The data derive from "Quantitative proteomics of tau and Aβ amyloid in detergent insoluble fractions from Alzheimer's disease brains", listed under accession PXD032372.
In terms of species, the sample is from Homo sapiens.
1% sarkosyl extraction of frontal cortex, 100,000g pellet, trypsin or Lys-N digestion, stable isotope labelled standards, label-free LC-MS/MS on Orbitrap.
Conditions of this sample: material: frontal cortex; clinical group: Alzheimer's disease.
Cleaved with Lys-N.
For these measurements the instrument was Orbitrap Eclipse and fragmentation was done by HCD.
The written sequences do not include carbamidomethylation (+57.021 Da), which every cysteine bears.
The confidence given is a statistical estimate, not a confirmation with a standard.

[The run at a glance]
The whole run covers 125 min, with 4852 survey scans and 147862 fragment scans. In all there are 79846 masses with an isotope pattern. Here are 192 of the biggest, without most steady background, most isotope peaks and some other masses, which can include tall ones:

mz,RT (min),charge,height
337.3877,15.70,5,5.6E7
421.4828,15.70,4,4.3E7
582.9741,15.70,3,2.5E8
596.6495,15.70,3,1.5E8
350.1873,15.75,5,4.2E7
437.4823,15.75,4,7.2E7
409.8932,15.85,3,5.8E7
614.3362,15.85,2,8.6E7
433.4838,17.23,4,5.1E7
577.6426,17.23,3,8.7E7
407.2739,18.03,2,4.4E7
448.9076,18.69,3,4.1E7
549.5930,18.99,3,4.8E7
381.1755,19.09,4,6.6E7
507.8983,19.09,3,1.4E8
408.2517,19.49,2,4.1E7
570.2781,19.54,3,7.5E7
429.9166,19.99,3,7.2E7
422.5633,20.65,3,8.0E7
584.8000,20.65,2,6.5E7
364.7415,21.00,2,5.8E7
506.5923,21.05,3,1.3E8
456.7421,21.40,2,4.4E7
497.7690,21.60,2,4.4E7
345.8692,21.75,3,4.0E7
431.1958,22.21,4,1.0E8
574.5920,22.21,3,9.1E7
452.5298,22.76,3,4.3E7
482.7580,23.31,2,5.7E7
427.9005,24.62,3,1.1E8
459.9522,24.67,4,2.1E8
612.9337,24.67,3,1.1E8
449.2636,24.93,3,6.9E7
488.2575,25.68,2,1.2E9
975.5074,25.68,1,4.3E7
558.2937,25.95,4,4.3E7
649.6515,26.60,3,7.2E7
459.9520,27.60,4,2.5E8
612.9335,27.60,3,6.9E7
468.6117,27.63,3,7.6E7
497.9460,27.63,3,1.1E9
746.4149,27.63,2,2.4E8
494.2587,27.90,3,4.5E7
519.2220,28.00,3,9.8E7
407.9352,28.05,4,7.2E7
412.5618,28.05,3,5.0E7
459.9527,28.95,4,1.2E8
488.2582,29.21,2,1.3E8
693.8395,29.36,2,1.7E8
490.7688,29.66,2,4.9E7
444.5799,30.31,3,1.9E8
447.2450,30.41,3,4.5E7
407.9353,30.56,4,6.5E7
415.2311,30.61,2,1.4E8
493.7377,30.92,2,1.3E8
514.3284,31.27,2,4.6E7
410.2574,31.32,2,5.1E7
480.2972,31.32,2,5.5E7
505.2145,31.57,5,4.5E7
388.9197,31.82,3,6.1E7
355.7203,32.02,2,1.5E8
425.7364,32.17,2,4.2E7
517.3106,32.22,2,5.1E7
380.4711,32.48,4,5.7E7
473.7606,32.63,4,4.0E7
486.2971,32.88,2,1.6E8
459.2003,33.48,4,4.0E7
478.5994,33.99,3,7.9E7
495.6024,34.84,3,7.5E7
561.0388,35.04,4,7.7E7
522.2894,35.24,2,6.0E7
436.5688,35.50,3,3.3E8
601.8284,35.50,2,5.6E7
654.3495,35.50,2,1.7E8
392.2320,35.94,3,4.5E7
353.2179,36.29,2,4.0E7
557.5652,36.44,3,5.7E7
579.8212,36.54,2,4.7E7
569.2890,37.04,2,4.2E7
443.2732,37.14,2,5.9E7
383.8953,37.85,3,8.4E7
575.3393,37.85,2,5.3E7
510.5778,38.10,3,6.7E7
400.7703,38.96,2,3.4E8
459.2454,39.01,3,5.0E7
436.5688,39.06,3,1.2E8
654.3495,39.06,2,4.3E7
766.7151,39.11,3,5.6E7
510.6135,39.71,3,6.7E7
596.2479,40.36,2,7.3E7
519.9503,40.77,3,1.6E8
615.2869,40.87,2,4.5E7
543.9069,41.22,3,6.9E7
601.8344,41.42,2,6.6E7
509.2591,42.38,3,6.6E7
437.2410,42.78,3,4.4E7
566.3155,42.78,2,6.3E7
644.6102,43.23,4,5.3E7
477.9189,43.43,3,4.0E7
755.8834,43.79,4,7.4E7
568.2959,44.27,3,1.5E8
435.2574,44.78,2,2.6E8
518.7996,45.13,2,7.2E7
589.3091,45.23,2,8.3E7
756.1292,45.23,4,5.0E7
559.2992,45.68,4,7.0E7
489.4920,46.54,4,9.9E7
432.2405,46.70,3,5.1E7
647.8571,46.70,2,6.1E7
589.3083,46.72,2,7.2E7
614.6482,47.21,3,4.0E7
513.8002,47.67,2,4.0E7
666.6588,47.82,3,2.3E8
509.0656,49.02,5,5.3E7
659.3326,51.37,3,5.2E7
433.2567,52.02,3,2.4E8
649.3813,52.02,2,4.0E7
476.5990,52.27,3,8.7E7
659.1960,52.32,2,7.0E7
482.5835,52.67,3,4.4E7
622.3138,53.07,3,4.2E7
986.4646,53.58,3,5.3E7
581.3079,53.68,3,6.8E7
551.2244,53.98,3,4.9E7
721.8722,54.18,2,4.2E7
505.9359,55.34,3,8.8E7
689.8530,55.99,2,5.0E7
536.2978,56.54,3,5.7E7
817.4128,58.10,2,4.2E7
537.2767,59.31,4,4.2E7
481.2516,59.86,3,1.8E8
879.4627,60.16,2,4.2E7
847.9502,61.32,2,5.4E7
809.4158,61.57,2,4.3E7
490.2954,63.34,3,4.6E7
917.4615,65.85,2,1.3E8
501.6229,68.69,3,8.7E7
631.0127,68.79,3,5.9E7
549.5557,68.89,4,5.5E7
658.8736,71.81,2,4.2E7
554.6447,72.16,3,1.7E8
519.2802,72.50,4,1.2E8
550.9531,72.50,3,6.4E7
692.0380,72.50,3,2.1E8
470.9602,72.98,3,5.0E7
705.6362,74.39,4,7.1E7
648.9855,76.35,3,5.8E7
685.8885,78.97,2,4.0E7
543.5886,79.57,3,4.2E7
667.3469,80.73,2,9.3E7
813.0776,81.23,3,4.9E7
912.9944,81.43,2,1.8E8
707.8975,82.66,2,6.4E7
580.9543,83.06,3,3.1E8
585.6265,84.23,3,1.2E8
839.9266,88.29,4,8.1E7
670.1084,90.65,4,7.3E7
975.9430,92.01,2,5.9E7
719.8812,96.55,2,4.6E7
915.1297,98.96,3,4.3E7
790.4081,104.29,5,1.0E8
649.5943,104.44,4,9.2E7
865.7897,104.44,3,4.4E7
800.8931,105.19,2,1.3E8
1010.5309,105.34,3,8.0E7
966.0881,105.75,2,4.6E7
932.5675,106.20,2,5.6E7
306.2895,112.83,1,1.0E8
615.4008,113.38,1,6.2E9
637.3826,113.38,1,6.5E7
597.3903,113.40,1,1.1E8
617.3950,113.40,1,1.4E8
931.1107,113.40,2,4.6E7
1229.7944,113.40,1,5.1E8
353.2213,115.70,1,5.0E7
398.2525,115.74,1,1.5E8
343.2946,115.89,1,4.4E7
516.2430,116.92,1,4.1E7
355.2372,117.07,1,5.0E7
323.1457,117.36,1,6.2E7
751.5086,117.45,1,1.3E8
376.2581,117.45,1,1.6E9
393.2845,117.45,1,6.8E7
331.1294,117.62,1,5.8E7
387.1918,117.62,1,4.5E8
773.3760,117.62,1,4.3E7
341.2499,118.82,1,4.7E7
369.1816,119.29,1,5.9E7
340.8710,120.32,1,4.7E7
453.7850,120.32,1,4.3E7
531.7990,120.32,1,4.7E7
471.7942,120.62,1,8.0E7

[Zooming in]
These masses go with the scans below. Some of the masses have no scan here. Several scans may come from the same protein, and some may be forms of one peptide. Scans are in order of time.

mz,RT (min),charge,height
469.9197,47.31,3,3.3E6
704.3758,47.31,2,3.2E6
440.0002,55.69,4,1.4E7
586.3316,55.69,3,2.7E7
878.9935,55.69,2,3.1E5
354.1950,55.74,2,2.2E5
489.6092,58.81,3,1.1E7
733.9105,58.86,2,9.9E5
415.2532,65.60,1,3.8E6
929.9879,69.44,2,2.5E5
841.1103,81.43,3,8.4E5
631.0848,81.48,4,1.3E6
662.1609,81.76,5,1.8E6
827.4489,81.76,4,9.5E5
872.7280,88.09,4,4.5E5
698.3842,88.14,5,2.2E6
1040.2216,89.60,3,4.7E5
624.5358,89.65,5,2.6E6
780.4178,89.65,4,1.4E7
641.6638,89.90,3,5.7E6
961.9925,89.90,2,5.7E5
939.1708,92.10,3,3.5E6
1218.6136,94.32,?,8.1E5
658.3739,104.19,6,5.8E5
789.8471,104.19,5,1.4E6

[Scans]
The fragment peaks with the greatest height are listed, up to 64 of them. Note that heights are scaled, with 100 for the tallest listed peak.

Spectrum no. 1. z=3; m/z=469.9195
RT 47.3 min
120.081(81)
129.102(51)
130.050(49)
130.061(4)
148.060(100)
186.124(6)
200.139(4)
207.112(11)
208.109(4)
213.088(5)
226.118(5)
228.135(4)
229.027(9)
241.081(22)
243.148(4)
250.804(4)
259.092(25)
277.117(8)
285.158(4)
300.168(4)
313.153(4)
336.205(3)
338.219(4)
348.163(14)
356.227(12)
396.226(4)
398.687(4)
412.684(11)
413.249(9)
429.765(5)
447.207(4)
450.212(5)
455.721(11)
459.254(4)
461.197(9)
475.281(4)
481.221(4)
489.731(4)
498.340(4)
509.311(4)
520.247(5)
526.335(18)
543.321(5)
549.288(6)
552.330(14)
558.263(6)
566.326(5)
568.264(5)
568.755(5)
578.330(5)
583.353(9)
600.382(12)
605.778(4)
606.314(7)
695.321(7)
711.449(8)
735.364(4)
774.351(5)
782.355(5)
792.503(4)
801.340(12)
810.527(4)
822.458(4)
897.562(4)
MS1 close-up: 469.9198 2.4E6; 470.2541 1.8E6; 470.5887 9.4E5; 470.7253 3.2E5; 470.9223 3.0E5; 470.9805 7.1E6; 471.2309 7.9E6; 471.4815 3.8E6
Identified fragments: {"y1": 148.060, "b2": 243.148, "b3": 356.227, "b4": 413.249, "b5": 526.335, "b6": 583.353, "b7": 711.449, "b8": 810.527, "b9": 897.562, "b11 2+": 566.326, "y1-H2O": 130.050, "y2-H2O": 259.092, "b2-NH3": 226.118, "b3-H2O": 338.219, "b4-NH3": 396.226, "b5-NH3": 509.311, "b8-H2O": 792.503, "a5": 498.340, "internal GK": 186.124, "internal NL-CO": 200.139, "internal NL": 228.135, "internal FE": 277.117, "internal NLG": 285.158, "F immonium": 120.081}
Putative peptide: KNLGIGKVSSFEE
Est. probability: 99%
Source protein: Malate dehydrogenase, mitochondrial (MDH2, P40926)

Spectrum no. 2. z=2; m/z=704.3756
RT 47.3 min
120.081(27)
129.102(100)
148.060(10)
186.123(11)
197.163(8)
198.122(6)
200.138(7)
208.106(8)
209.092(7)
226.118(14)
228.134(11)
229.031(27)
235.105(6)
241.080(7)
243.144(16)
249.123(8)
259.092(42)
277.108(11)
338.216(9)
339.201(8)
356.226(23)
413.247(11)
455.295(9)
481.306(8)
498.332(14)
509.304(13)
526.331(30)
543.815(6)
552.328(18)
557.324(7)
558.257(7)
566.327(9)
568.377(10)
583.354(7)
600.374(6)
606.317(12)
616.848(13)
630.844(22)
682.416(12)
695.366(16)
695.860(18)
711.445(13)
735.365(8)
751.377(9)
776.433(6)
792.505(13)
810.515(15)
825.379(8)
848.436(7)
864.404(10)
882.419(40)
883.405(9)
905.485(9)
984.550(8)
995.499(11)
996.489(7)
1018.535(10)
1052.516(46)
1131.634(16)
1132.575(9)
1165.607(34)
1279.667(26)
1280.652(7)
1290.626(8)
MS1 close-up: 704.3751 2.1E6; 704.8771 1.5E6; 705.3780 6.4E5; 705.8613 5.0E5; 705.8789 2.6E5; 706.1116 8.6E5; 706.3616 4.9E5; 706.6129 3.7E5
The same neutral mass as scan 1, in a different charge state and at about the same time. Shared peaks include scan 1's b3, b4, b5, b6, b7, b8, b11 2+ and y1.
Identified fragments: {"y1": 148.060, "y8": 882.419, "y9": 995.499, "y10": 1052.516, "y11": 1165.607, "b2": 243.144, "b3": 356.226, "b4": 413.247, "b5": 526.331, "b6": 583.354, "b7": 711.445, "b8": 810.515, "b11": 1131.634, "b11 2+": 566.327, "b12 2+": 630.844, "y2-H2O": 259.092, "y8-H2O": 864.404, "b2-NH3": 226.118, "b3-H2O": 338.216, "b3-NH3": 339.201, "b5-NH3": 509.304, "b8-H2O": 792.505, "b11-H2O 2+": 557.324, "precursor-H2O 2+": 695.366, "precursor-NH3 2+": 695.860, "internal GK": 186.123, "internal NL-CO": 200.138, "internal NL": 228.134, "internal SF": 235.105, "F immonium": 120.081}
Putative peptide: KNLGIGKVSSFEE
Est. probability: 99%
Source protein: Malate dehydrogenase, mitochondrial (MDH2, P40926)

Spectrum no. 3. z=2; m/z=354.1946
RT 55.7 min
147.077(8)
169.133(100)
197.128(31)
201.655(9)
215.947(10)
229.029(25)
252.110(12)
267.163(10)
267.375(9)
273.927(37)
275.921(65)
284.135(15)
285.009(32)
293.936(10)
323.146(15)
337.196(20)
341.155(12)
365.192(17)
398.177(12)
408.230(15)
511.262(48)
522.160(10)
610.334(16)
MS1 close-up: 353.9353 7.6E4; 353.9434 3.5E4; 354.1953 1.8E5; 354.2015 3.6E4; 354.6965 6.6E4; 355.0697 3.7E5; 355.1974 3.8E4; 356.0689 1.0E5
Identified fragments: {"y2": 147.077, "y3": 284.135, "y4": 341.155, "y5": 398.177, "y6": 511.262, "y7": 610.334, "b2": 197.128, "y4-H2O": 323.146, "a2": 169.133, "internal GGH": 252.110, "internal IGGH": 365.192}
Putative peptide: PVIGGHAG
Est. probability: 98%
Source protein: Malate dehydrogenase, mitochondrial (MDH2, P40926)

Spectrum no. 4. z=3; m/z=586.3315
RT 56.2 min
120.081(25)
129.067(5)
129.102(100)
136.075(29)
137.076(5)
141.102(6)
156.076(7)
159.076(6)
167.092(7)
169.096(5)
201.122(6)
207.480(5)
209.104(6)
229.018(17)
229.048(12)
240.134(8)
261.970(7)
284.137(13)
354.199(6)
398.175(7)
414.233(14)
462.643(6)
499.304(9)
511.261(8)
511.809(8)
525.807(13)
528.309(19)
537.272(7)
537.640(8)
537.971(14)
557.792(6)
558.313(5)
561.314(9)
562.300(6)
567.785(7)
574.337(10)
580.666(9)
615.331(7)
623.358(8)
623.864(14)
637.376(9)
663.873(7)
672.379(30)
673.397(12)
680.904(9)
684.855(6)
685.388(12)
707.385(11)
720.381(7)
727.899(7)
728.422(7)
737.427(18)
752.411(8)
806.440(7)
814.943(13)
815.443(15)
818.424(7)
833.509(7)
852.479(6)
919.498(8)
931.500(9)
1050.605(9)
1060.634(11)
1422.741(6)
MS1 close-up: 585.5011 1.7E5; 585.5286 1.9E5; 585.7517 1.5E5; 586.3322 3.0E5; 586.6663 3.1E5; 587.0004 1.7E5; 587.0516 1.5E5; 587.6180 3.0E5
Against scan 3, this peptide measures about 1049.60 Da heavier. The peaks in common include that scan's y3, y5 and y6.
Identified fragments: {"y3": 284.137, "y5": 398.175, "y6": 511.261, "y8": 707.385, "y8 2+": 354.199, "y9": 806.440, "y14 2+": 672.379, "y17 2+": 814.943, "b4": 414.233, "b10": 1050.605, "b10 2+": 525.807, "b11 2+": 574.337, "b12 2+": 623.864, "b15 2+": 737.427, "y2-H2O": 129.067, "y13-NH3 2+": 615.331, "y14-NH3 2+": 663.873, "b2-NH3": 169.096, "b3-H2O 2+": 141.102, "b15-H2O 2+": 728.422, "precursor-NH3 3+": 580.666, "internal PVIGGH": 561.314, "internal PARVNV": 637.376, "y17 2+ isotope": 815.443}
Putative peptide: KGLDPARVNVPVIGGHAG
Est. probability: 90%
Source protein: Malate dehydrogenase, mitochondrial (MDH2, P40926)

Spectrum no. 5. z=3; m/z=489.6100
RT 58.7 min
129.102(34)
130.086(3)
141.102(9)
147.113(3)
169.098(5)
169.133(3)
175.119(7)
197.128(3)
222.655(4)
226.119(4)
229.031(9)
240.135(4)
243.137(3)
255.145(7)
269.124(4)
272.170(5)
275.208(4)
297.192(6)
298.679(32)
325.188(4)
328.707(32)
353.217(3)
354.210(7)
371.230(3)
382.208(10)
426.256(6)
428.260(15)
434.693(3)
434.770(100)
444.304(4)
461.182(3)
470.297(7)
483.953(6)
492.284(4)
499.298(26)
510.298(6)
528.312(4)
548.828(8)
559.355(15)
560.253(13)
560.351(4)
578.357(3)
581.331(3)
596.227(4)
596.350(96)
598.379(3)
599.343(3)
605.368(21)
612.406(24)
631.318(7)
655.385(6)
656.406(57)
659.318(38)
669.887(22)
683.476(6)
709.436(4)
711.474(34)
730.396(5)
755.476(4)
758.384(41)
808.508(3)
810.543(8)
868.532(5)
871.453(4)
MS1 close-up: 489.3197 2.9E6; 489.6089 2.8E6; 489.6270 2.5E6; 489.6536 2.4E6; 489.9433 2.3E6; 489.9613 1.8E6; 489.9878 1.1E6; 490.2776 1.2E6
Identified fragments: {"y1": 175.119, "y2": 272.170, "y4": 428.260, "y5": 499.298, "y6": 596.350, "y6 2+": 298.679, "y7": 709.436, "y8": 808.508, "b4": 461.182, "b5": 560.253, "b6": 659.318, "b7": 758.384, "y2-NH3": 255.145, "y3-NH3": 354.210, "b2-NH3": 169.098, "a6": 631.318, "internal PAG": 226.119, "internal PAGV": 325.188}
Putative peptide: KGCDVVVIPAGVPR
Est. probability: 99%
Source protein: Malate dehydrogenase, mitochondrial (MDH2, P40926)
Further peaks fit a co-eluting peptide: KLGLSLVVPGGGIKK (3+, m/z 489.32): y1 147.113, y2 275.208, y6 559.355, b6 612.406, y7 656.406, b7 711.474, y8 755.476, b8 810.543

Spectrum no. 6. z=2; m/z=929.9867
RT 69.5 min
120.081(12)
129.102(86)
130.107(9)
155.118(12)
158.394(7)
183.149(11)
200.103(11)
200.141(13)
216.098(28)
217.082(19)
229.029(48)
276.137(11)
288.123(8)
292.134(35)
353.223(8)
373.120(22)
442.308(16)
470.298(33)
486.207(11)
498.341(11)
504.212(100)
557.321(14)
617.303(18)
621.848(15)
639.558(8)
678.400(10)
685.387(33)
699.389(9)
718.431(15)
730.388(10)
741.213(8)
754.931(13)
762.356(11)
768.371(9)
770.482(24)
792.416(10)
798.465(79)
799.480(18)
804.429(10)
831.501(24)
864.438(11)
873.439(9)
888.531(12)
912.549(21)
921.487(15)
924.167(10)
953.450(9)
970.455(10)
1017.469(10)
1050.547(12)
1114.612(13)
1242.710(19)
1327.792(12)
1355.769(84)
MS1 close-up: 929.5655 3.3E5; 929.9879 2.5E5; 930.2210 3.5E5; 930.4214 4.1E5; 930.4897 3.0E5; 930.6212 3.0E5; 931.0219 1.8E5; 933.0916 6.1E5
Identified fragments: {"y2": 292.134, "y4": 504.212, "y5": 617.303, "b2": 200.141, "b5": 498.341, "b7": 718.431, "b8": 831.501, "b9": 888.531, "b11": 1114.612, "b12 2+": 621.848, "b13": 1355.769, "b13 2+": 678.400, "b16 2+": 864.438, "y4-H2O": 486.207, "y8-H2O": 953.450, "b4-NH3": 353.223, "precursor-NH3 2+": 921.487, "internal PDC": 373.120}
Putative peptide: KAAVKGYLGPEQLPDCL
Est. probability: 99%
Source protein: Malate dehydrogenase, mitochondrial (MDH2, P40926)

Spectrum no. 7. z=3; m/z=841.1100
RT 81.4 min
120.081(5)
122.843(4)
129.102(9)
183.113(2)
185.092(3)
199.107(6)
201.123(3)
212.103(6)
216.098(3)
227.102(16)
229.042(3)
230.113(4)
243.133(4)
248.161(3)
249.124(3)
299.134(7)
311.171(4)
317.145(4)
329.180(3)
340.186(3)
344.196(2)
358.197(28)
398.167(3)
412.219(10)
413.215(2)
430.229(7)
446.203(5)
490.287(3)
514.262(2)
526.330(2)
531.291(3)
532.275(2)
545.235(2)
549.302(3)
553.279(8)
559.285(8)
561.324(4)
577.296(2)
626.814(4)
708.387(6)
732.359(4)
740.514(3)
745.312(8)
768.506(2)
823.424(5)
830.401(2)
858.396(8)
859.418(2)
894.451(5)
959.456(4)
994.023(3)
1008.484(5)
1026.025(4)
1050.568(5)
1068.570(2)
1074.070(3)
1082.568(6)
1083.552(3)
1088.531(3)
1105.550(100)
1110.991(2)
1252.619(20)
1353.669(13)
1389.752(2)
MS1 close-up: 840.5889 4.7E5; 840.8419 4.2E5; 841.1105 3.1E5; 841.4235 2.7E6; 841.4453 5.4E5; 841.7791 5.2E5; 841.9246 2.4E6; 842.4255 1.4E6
Identified fragments: {"y3": 358.197, "y20 2+": 1083.552, "b5": 526.330, "b19 2+": 1026.025, "b20 2+": 1082.568, "y2-H2O": 243.133, "y3-H2O": 340.186, "F immonium": 120.081}
Putative peptide: KNLGIGKVSSFEEKM[Oxidation]ISDAIPEL
Est. probability: 60%
Other contenders: something unlisted (40%)
Source protein: Malate dehydrogenase, mitochondrial (MDH2, P40926), if the peptide is right

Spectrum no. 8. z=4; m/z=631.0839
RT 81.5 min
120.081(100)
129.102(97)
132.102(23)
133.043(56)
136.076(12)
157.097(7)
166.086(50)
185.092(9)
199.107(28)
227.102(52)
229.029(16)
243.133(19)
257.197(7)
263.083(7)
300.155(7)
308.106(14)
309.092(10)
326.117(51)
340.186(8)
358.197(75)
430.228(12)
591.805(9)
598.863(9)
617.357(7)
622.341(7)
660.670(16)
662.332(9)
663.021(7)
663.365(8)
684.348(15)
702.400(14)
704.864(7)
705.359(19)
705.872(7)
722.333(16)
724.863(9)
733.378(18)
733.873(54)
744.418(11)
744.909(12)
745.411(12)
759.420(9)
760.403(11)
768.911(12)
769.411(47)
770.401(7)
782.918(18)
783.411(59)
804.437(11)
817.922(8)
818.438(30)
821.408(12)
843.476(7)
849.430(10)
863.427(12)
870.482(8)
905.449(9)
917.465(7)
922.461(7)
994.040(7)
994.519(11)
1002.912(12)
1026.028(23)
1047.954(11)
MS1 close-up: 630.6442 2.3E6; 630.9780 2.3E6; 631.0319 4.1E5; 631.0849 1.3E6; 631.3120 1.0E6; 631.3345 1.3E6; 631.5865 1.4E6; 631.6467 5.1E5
Identified fragments: {"y1": 132.102, "y3": 358.197, "y21 3+": 760.403, "b14 2+": 759.420, "b17 3+": 622.341, "b18 3+": 660.670, "b19 2+": 1026.028, "b19 3+": 684.348, "y2-H2O": 243.133, "y3-H2O": 340.186, "internal DAI": 300.155, "F immonium": 120.081}
Putative peptide: KNLGIGKVSSFEEKM[Oxidation]ISDAIPEL
Est. probability: 90%
Source protein: Malate dehydrogenase, mitochondrial (MDH2, P40926)

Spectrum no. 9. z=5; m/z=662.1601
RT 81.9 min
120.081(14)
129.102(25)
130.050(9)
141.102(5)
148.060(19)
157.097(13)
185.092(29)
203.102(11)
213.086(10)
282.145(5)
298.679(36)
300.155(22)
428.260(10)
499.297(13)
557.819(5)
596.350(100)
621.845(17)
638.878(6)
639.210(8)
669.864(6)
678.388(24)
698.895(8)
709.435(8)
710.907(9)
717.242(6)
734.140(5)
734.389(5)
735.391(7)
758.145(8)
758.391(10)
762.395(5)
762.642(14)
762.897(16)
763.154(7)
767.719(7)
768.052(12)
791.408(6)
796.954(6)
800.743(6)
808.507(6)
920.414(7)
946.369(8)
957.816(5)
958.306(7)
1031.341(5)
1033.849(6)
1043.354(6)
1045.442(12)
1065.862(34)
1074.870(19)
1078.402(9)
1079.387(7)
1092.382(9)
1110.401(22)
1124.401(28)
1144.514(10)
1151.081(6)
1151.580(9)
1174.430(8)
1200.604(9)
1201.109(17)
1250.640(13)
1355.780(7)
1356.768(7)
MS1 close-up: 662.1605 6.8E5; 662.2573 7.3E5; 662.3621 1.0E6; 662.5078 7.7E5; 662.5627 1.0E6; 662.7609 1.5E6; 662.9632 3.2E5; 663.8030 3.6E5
Compared with scan 6, the neutral mass is about 1447.81 Da heavier. Recurring here: that scan's b12 2+, b13 and b13 2+.
Identified fragments: {"y4": 428.260, "y5": 499.297, "y6": 596.350, "y6 2+": 298.679, "y7": 709.435, "y8": 808.507, "y13 2+": 669.864, "b11 2+": 557.819, "b12 2+": 621.845, "b13": 1355.780, "b13 2+": 678.388, "b21 2+": 1151.081, "b21 3+": 767.719, "b22 2+": 1200.604, "b22 3+": 800.743, "y22-H2O 2+": 1201.109, "b21 3+ isotope": 768.052, "b21 2+ isotope": 1151.580}
Putative peptide: KAAVKGYLGPEQLPDCLKGCDVVVIPAGVPR
Est. probability: 90%
Source protein: Malate dehydrogenase, mitochondrial (MDH2, P40926)

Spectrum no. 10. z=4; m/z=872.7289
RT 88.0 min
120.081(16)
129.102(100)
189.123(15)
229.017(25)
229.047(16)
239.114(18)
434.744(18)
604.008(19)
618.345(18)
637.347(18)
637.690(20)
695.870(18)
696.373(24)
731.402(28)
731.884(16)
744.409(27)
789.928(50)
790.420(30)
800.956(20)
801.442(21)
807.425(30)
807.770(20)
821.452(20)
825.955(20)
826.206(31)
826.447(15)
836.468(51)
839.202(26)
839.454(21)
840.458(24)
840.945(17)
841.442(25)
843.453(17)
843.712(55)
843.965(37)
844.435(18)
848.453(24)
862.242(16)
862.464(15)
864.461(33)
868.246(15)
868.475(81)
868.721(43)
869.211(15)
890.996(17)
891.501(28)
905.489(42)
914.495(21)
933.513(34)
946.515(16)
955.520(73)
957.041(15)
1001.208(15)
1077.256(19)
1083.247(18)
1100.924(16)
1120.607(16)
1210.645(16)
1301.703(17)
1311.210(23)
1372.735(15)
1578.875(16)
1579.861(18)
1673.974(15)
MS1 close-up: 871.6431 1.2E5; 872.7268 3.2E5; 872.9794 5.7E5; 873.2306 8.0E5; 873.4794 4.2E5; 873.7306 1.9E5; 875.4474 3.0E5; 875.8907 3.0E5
Identified fragments: {"y2": 189.123, "y6": 618.345, "y8": 868.475, "y8 2+": 434.744, "y9": 955.520, "y16": 1578.875, "y16 2+": 789.928, "y17 2+": 840.458, "y30 2+": 1579.861, "y32 3+": 1120.607, "b13 2+": 744.409, "b14 2+": 800.956, "b15 2+": 836.468, "b17 3+": 637.347, "b23 2+": 1210.645, "b23 3+": 807.425, "y26-H2O 2+": 1372.735, "b17-H2O 2+": 946.515, "b25-H2O 2+": 1301.703}
Putative peptide: KNSPLVSRLTLYDIAHTPGVAADLSHIETKAAV
Est. probability: 90%
Source protein: Malate dehydrogenase, mitochondrial (MDH2, P40926)

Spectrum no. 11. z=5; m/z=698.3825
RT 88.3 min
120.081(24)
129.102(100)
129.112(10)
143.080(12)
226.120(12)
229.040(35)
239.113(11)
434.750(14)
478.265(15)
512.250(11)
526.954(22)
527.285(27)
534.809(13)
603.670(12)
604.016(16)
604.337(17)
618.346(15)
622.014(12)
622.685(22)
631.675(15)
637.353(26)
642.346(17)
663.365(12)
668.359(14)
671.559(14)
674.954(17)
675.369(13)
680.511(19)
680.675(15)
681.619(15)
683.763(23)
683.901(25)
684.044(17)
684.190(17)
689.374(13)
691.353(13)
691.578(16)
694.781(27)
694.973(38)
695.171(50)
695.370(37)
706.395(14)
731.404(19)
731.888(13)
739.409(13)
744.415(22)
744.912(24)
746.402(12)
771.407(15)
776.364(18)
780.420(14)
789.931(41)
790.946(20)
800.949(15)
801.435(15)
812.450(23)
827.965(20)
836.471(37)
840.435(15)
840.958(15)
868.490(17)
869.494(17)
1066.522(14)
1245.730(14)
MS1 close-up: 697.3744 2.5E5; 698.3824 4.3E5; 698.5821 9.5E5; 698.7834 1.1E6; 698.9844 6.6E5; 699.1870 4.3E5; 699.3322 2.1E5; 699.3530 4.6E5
The same neutral mass as scan 10, in a different charge state and at about the same time. The peaks in common include that scan's b13 2+, b14 2+, b15 2+, b17 3+, y6, y8, y8 2+ and y16 2+.
Identified fragments: {"y6": 618.346, "y8": 868.490, "y8 2+": 434.750, "y9 2+": 478.265, "y10 2+": 534.809, "y13 2+": 663.365, "y16 2+": 789.931, "y16 3+": 526.954, "y17 2+": 840.435, "b13 2+": 744.415, "b14 2+": 800.949, "b15 2+": 836.471, "b16 3+": 603.670, "b17 3+": 637.353, "b2-NH3": 226.120, "b15-NH3 2+": 827.965, "precursor-H2O 5+": 694.781, "precursor-NH3 5+": 694.973, "y16 3+ isotope": 527.285, "precursor-NH3 5+ isotope": 695.171, "precursor-NH3 5+ 2nd isotope": 695.370, "b13 2+ isotope": 744.912, "y8 isotope": 869.494}
Putative peptide: KNSPLVSRLTLYDIAHTPGVAADLSHIETKAAV
Est. probability: 90%
Source protein: Malate dehydrogenase, mitochondrial (MDH2, P40926)

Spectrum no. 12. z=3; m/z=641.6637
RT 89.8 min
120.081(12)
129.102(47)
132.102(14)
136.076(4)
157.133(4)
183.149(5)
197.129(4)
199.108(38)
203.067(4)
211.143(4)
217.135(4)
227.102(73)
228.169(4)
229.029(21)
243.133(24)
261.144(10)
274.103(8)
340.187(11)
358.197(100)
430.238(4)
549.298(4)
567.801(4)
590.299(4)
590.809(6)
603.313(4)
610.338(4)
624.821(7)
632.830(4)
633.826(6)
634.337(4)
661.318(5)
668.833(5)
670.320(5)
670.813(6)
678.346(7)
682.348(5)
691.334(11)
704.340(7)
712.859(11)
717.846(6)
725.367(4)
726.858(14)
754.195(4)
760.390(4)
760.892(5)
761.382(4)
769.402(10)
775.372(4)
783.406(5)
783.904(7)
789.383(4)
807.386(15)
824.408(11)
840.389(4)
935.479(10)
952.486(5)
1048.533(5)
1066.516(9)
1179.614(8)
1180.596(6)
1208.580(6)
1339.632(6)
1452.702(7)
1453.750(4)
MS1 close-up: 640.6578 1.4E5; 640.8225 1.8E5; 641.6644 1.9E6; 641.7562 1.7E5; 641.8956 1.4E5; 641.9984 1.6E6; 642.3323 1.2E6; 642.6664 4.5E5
Compared with scan 8, the neutral mass is about 598.34 Da lighter. Recurring here: scan 8's y1 and y3. Shifted by that mass, divided by the ion's charge: that scan's b19 2+ to 726.858 (b13 2+ here).
Identified fragments: {"y1": 132.102, "y2": 261.144, "y3": 358.197, "y13 2+": 761.382, "b2": 228.169, "b5": 549.298, "b6": 678.346, "b7": 807.386, "b8": 935.479, "b9": 1066.516, "b10": 1179.614, "b10 2+": 590.299, "b11 2+": 633.826, "b12 2+": 691.334, "b13": 1452.702, "b13 2+": 726.858, "b14 2+": 783.406, "y2-H2O": 243.133, "y3-H2O": 340.187, "b2-NH3": 211.143, "b6-NH3": 661.318, "b7-H2O": 789.383, "b9-H2O": 1048.533, "b11-H2O 2+": 624.821, "b13-H2O 2+": 717.846, "internal PE-CO": 199.108, "internal SD": 203.067, "internal PE": 227.102, "internal SDA": 274.103, "F immonium": 120.081, "b14 2+ isotope": 783.904}
Putative peptide: KVSSFEEKMISDAIPEL
Est. probability: 99%
Source protein: Malate dehydrogenase, mitochondrial (MDH2, P40926)

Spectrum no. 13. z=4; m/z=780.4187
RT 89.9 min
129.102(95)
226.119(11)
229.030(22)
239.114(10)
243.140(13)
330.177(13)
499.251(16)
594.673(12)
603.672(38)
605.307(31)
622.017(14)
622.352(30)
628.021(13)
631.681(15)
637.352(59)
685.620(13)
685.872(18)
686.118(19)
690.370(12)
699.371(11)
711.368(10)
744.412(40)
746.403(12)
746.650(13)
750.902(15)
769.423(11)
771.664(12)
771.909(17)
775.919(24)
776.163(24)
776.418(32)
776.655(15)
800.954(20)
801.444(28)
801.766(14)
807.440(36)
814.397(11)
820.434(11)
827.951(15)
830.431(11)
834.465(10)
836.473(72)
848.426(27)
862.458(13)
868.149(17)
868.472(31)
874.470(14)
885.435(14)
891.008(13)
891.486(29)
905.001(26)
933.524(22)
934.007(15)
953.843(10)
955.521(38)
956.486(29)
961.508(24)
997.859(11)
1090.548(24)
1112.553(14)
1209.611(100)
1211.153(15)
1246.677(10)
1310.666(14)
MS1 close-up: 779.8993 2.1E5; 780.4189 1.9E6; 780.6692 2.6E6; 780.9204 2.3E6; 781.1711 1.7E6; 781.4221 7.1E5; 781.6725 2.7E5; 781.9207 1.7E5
Compared with scan 11, this peptide measures about 369.23 Da lighter. Recurring here: that scan's b13 2+, b14 2+, b15 2+, b16 3+ and b17 3+. Shifted by that mass, divided by the ion's charge: scan 11's y8 to 499.251 (y4 here), y16 2+ to 605.307 (y12 2+ here).
Identified fragments: {"y4": 499.251, "y6": 699.371, "y7": 814.397, "y8": 885.435, "y9": 956.486, "y11": 1112.553, "y12": 1209.611, "y12 2+": 605.307, "y13": 1310.666, "b3": 330.177, "b13 2+": 744.412, "b14 2+": 800.954, "b15 2+": 836.473, "b16 2+": 905.001, "b16 3+": 603.672, "b17 2+": 955.521, "b17 3+": 637.352, "b23 3+": 807.440, "b2-NH3": 226.119, "b6-NH3": 622.352, "b15-NH3 2+": 827.951, "precursor-H2O 4+": 775.919, "precursor-NH3 4+": 776.163, "internal HT": 239.114, "precursor-NH3 4+ isotope": 776.418}
Putative peptide: KNSPLVSRLTLYDIAHTPGVAADLSHIET
Est. probability: 90%
Source protein: Malate dehydrogenase, mitochondrial (MDH2, P40926)

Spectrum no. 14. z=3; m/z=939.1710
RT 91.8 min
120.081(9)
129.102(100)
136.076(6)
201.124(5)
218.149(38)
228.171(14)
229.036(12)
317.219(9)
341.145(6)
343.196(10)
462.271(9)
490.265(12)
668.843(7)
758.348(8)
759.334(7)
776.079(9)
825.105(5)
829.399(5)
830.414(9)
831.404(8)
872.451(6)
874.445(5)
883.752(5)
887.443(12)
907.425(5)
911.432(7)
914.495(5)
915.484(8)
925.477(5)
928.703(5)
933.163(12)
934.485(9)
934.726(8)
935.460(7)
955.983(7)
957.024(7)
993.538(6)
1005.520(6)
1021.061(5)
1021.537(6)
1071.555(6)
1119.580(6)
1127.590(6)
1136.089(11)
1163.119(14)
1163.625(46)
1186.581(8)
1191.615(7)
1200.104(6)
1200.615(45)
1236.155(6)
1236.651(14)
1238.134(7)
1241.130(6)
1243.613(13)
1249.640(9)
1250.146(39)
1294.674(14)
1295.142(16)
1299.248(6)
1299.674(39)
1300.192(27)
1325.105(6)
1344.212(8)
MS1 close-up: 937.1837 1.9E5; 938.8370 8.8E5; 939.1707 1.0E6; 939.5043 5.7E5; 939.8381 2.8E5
Identified fragments: {"y2": 218.149, "y3": 317.219, "y19 2+": 993.538, "y22 2+": 1163.625, "y23 3+": 825.105, "y24 2+": 1294.674, "y25 2+": 1344.212, "b2": 228.171, "b3": 343.196, "b4": 490.265, "b7": 830.414, "b9": 1071.555, "b11": 1243.613, "b17 2+": 957.024, "b18 2+": 1021.537, "b21 2+": 1136.089, "b22 2+": 1200.615, "b23 2+": 1250.146, "b24 2+": 1299.674, "y2-NH3": 201.124, "y11-H2O": 1127.590, "b22-H2O 2+": 1191.615, "b23-H2O 2+": 1241.130, "a4": 462.271, "precursor-H2O 3+": 933.163, "internal PQD": 341.145, "F immonium": 120.081}
Putative peptide: KVDFPQDQLTALTGRIQ[Deamidated]EAGTEVVKA
Est. probability: 75%
Other contenders: something unlisted (25%)
Source protein: Malate dehydrogenase, mitochondrial (MDH2, P40926), if the peptide is right

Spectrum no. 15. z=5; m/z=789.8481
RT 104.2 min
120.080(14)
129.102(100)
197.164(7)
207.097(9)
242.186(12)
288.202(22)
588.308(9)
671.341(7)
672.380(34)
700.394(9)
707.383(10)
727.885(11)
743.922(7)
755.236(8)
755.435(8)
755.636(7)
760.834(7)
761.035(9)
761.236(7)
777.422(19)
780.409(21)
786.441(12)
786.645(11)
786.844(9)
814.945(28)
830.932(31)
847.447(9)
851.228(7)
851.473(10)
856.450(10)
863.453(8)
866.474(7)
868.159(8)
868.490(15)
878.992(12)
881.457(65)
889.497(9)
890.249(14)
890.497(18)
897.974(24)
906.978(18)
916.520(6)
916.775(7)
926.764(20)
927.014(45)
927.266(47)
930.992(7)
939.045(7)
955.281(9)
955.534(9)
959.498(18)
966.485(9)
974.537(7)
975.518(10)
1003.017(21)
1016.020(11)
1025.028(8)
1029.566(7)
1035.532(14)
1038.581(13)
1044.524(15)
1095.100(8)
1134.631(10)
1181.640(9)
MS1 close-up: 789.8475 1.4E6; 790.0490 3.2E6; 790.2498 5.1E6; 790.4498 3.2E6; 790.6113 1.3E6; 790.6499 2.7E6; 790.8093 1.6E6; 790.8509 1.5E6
Relative to scan 4, the neutral mass is about 2188.23 Da heavier. Shared peaks include that scan's y8, y14 2+ and y17 2+.
Identified fragments: {"y8": 707.383, "y14 2+": 672.380, "y16 2+": 786.441, "y17 2+": 814.945, "y18 2+": 878.992, "b2": 242.186, "b19 2+": 1038.581, "b24 3+": 868.159, "y16-H2O 2+": 777.422, "y19-NH3 2+": 927.014, "b19-H2O 2+": 1029.566, "F immonium": 120.080, "b24 3+ isotope": 868.490}
Putative peptide: KIFGVTTLDIVRANTFVAELKGLDPARVNVPVIGGHAG
Est. probability: 60%
Other contenders: something unlisted (40%)
Source protein: Malate dehydrogenase, mitochondrial (MDH2, P40926), if the peptide is right

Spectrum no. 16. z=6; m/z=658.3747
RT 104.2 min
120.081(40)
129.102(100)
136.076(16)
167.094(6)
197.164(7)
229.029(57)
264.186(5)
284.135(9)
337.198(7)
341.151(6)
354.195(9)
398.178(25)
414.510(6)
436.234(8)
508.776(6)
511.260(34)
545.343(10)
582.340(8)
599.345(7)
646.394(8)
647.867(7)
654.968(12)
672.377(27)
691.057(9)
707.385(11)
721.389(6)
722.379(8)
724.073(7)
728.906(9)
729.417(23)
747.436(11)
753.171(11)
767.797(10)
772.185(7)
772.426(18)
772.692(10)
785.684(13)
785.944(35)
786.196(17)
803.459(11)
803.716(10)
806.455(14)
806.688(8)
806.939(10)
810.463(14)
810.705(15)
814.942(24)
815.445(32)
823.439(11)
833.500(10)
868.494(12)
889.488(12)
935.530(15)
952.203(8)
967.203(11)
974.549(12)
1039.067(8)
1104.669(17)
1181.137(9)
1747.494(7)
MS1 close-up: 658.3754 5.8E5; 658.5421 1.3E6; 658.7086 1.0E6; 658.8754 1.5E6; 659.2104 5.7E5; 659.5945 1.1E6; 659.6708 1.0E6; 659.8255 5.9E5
Relative to scan 4, the neutral mass is about 2188.23 Da heavier. Shared peaks include that scan's y3, y5, y6, y8, y8 2+, y9, y14 2+ and y17 2+.
Identified fragments: {"y3": 284.135, "y4": 341.151, "y5": 398.178, "y6": 511.260, "y8": 707.385, "y8 2+": 354.195, "y9": 806.455, "y14 2+": 672.377, "y17 2+": 814.942, "y19 2+": 935.530, "b5": 545.343, "b6": 646.394, "b7": 747.436, "y15-NH3 2+": 721.389, "b7-H2O": 729.417, "F immonium": 120.081, "y17 2+ isotope": 815.445}
Putative peptide: KIFGVTTLDIVRANTFVAELKGLDPARVNVPVIGGHAG
Est. probability: 90%
Source protein: Malate dehydrogenase, mitochondrial (MDH2, P40926)

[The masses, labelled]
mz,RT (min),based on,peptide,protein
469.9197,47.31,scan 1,KNLGIGKVSSFEE,MDH2
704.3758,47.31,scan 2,KNLGIGKVSSFEE,MDH2
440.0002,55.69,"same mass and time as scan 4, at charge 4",KGLDPARVNVPVIGGHAG,MDH2
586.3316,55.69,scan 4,KGLDPARVNVPVIGGHAG,MDH2
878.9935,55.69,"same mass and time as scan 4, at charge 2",KGLDPARVNVPVIGGHAG,MDH2
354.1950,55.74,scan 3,PVIGGHAG,MDH2
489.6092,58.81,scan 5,KGCDVVVIPAGVPR,MDH2
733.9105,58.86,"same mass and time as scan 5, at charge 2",KGCDVVVIPAGVPR,MDH2
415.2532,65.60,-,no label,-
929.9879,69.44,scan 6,KAAVKGYLGPEQLPDCL,MDH2
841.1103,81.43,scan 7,KNLGIGKVSSFEEKM[Oxidation]ISDAIPEL (uncertain),"MDH2, if the peptide is right"
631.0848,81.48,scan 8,KNLGIGKVSSFEEKM[Oxidation]ISDAIPEL,MDH2
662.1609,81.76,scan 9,KAAVKGYLGPEQLPDCLKGCDVVVIPAGVPR,MDH2
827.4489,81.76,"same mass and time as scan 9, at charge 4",KAAVKGYLGPEQLPDCLKGCDVVVIPAGVPR,MDH2
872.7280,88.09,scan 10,KNSPLVSRLTLYDIAHTPGVAADLSHIETKAAV,MDH2
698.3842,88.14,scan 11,KNSPLVSRLTLYDIAHTPGVAADLSHIETKAAV,MDH2
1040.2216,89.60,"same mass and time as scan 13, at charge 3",KNSPLVSRLTLYDIAHTPGVAADLSHIET,MDH2
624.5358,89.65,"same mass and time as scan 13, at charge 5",KNSPLVSRLTLYDIAHTPGVAADLSHIET,MDH2
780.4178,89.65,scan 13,KNSPLVSRLTLYDIAHTPGVAADLSHIET,MDH2
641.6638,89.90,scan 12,KVSSFEEKMISDAIPEL,MDH2
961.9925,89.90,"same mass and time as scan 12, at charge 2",KVSSFEEKMISDAIPEL,MDH2
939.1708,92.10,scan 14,KVDFPQDQLTALTGRIQ[Deamidated]EAGTEVVKA (uncertain),"MDH2, if the peptide is right"
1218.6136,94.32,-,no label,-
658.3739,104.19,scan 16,KIFGVTTLDIVRANTFVAELKGLDPARVNVPVIGGHAG,MDH2
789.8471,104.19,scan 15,KIFGVTTLDIVRANTFVAELKGLDPARVNVPVIGGHAG (uncertain),"MDH2, if the peptide is right"

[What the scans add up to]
- Scans 1, 2, 3, 4, 5, 6, 8, 9, 10, 11, 12, 13 and 16: 11 peptides of Malate dehydrogenase, mitochondrial (MDH2, P40926). These scans cover residues 45-104, 165-202 and 301-323 of its 338 residues. Scans 7, 14 and 15 may belong here too.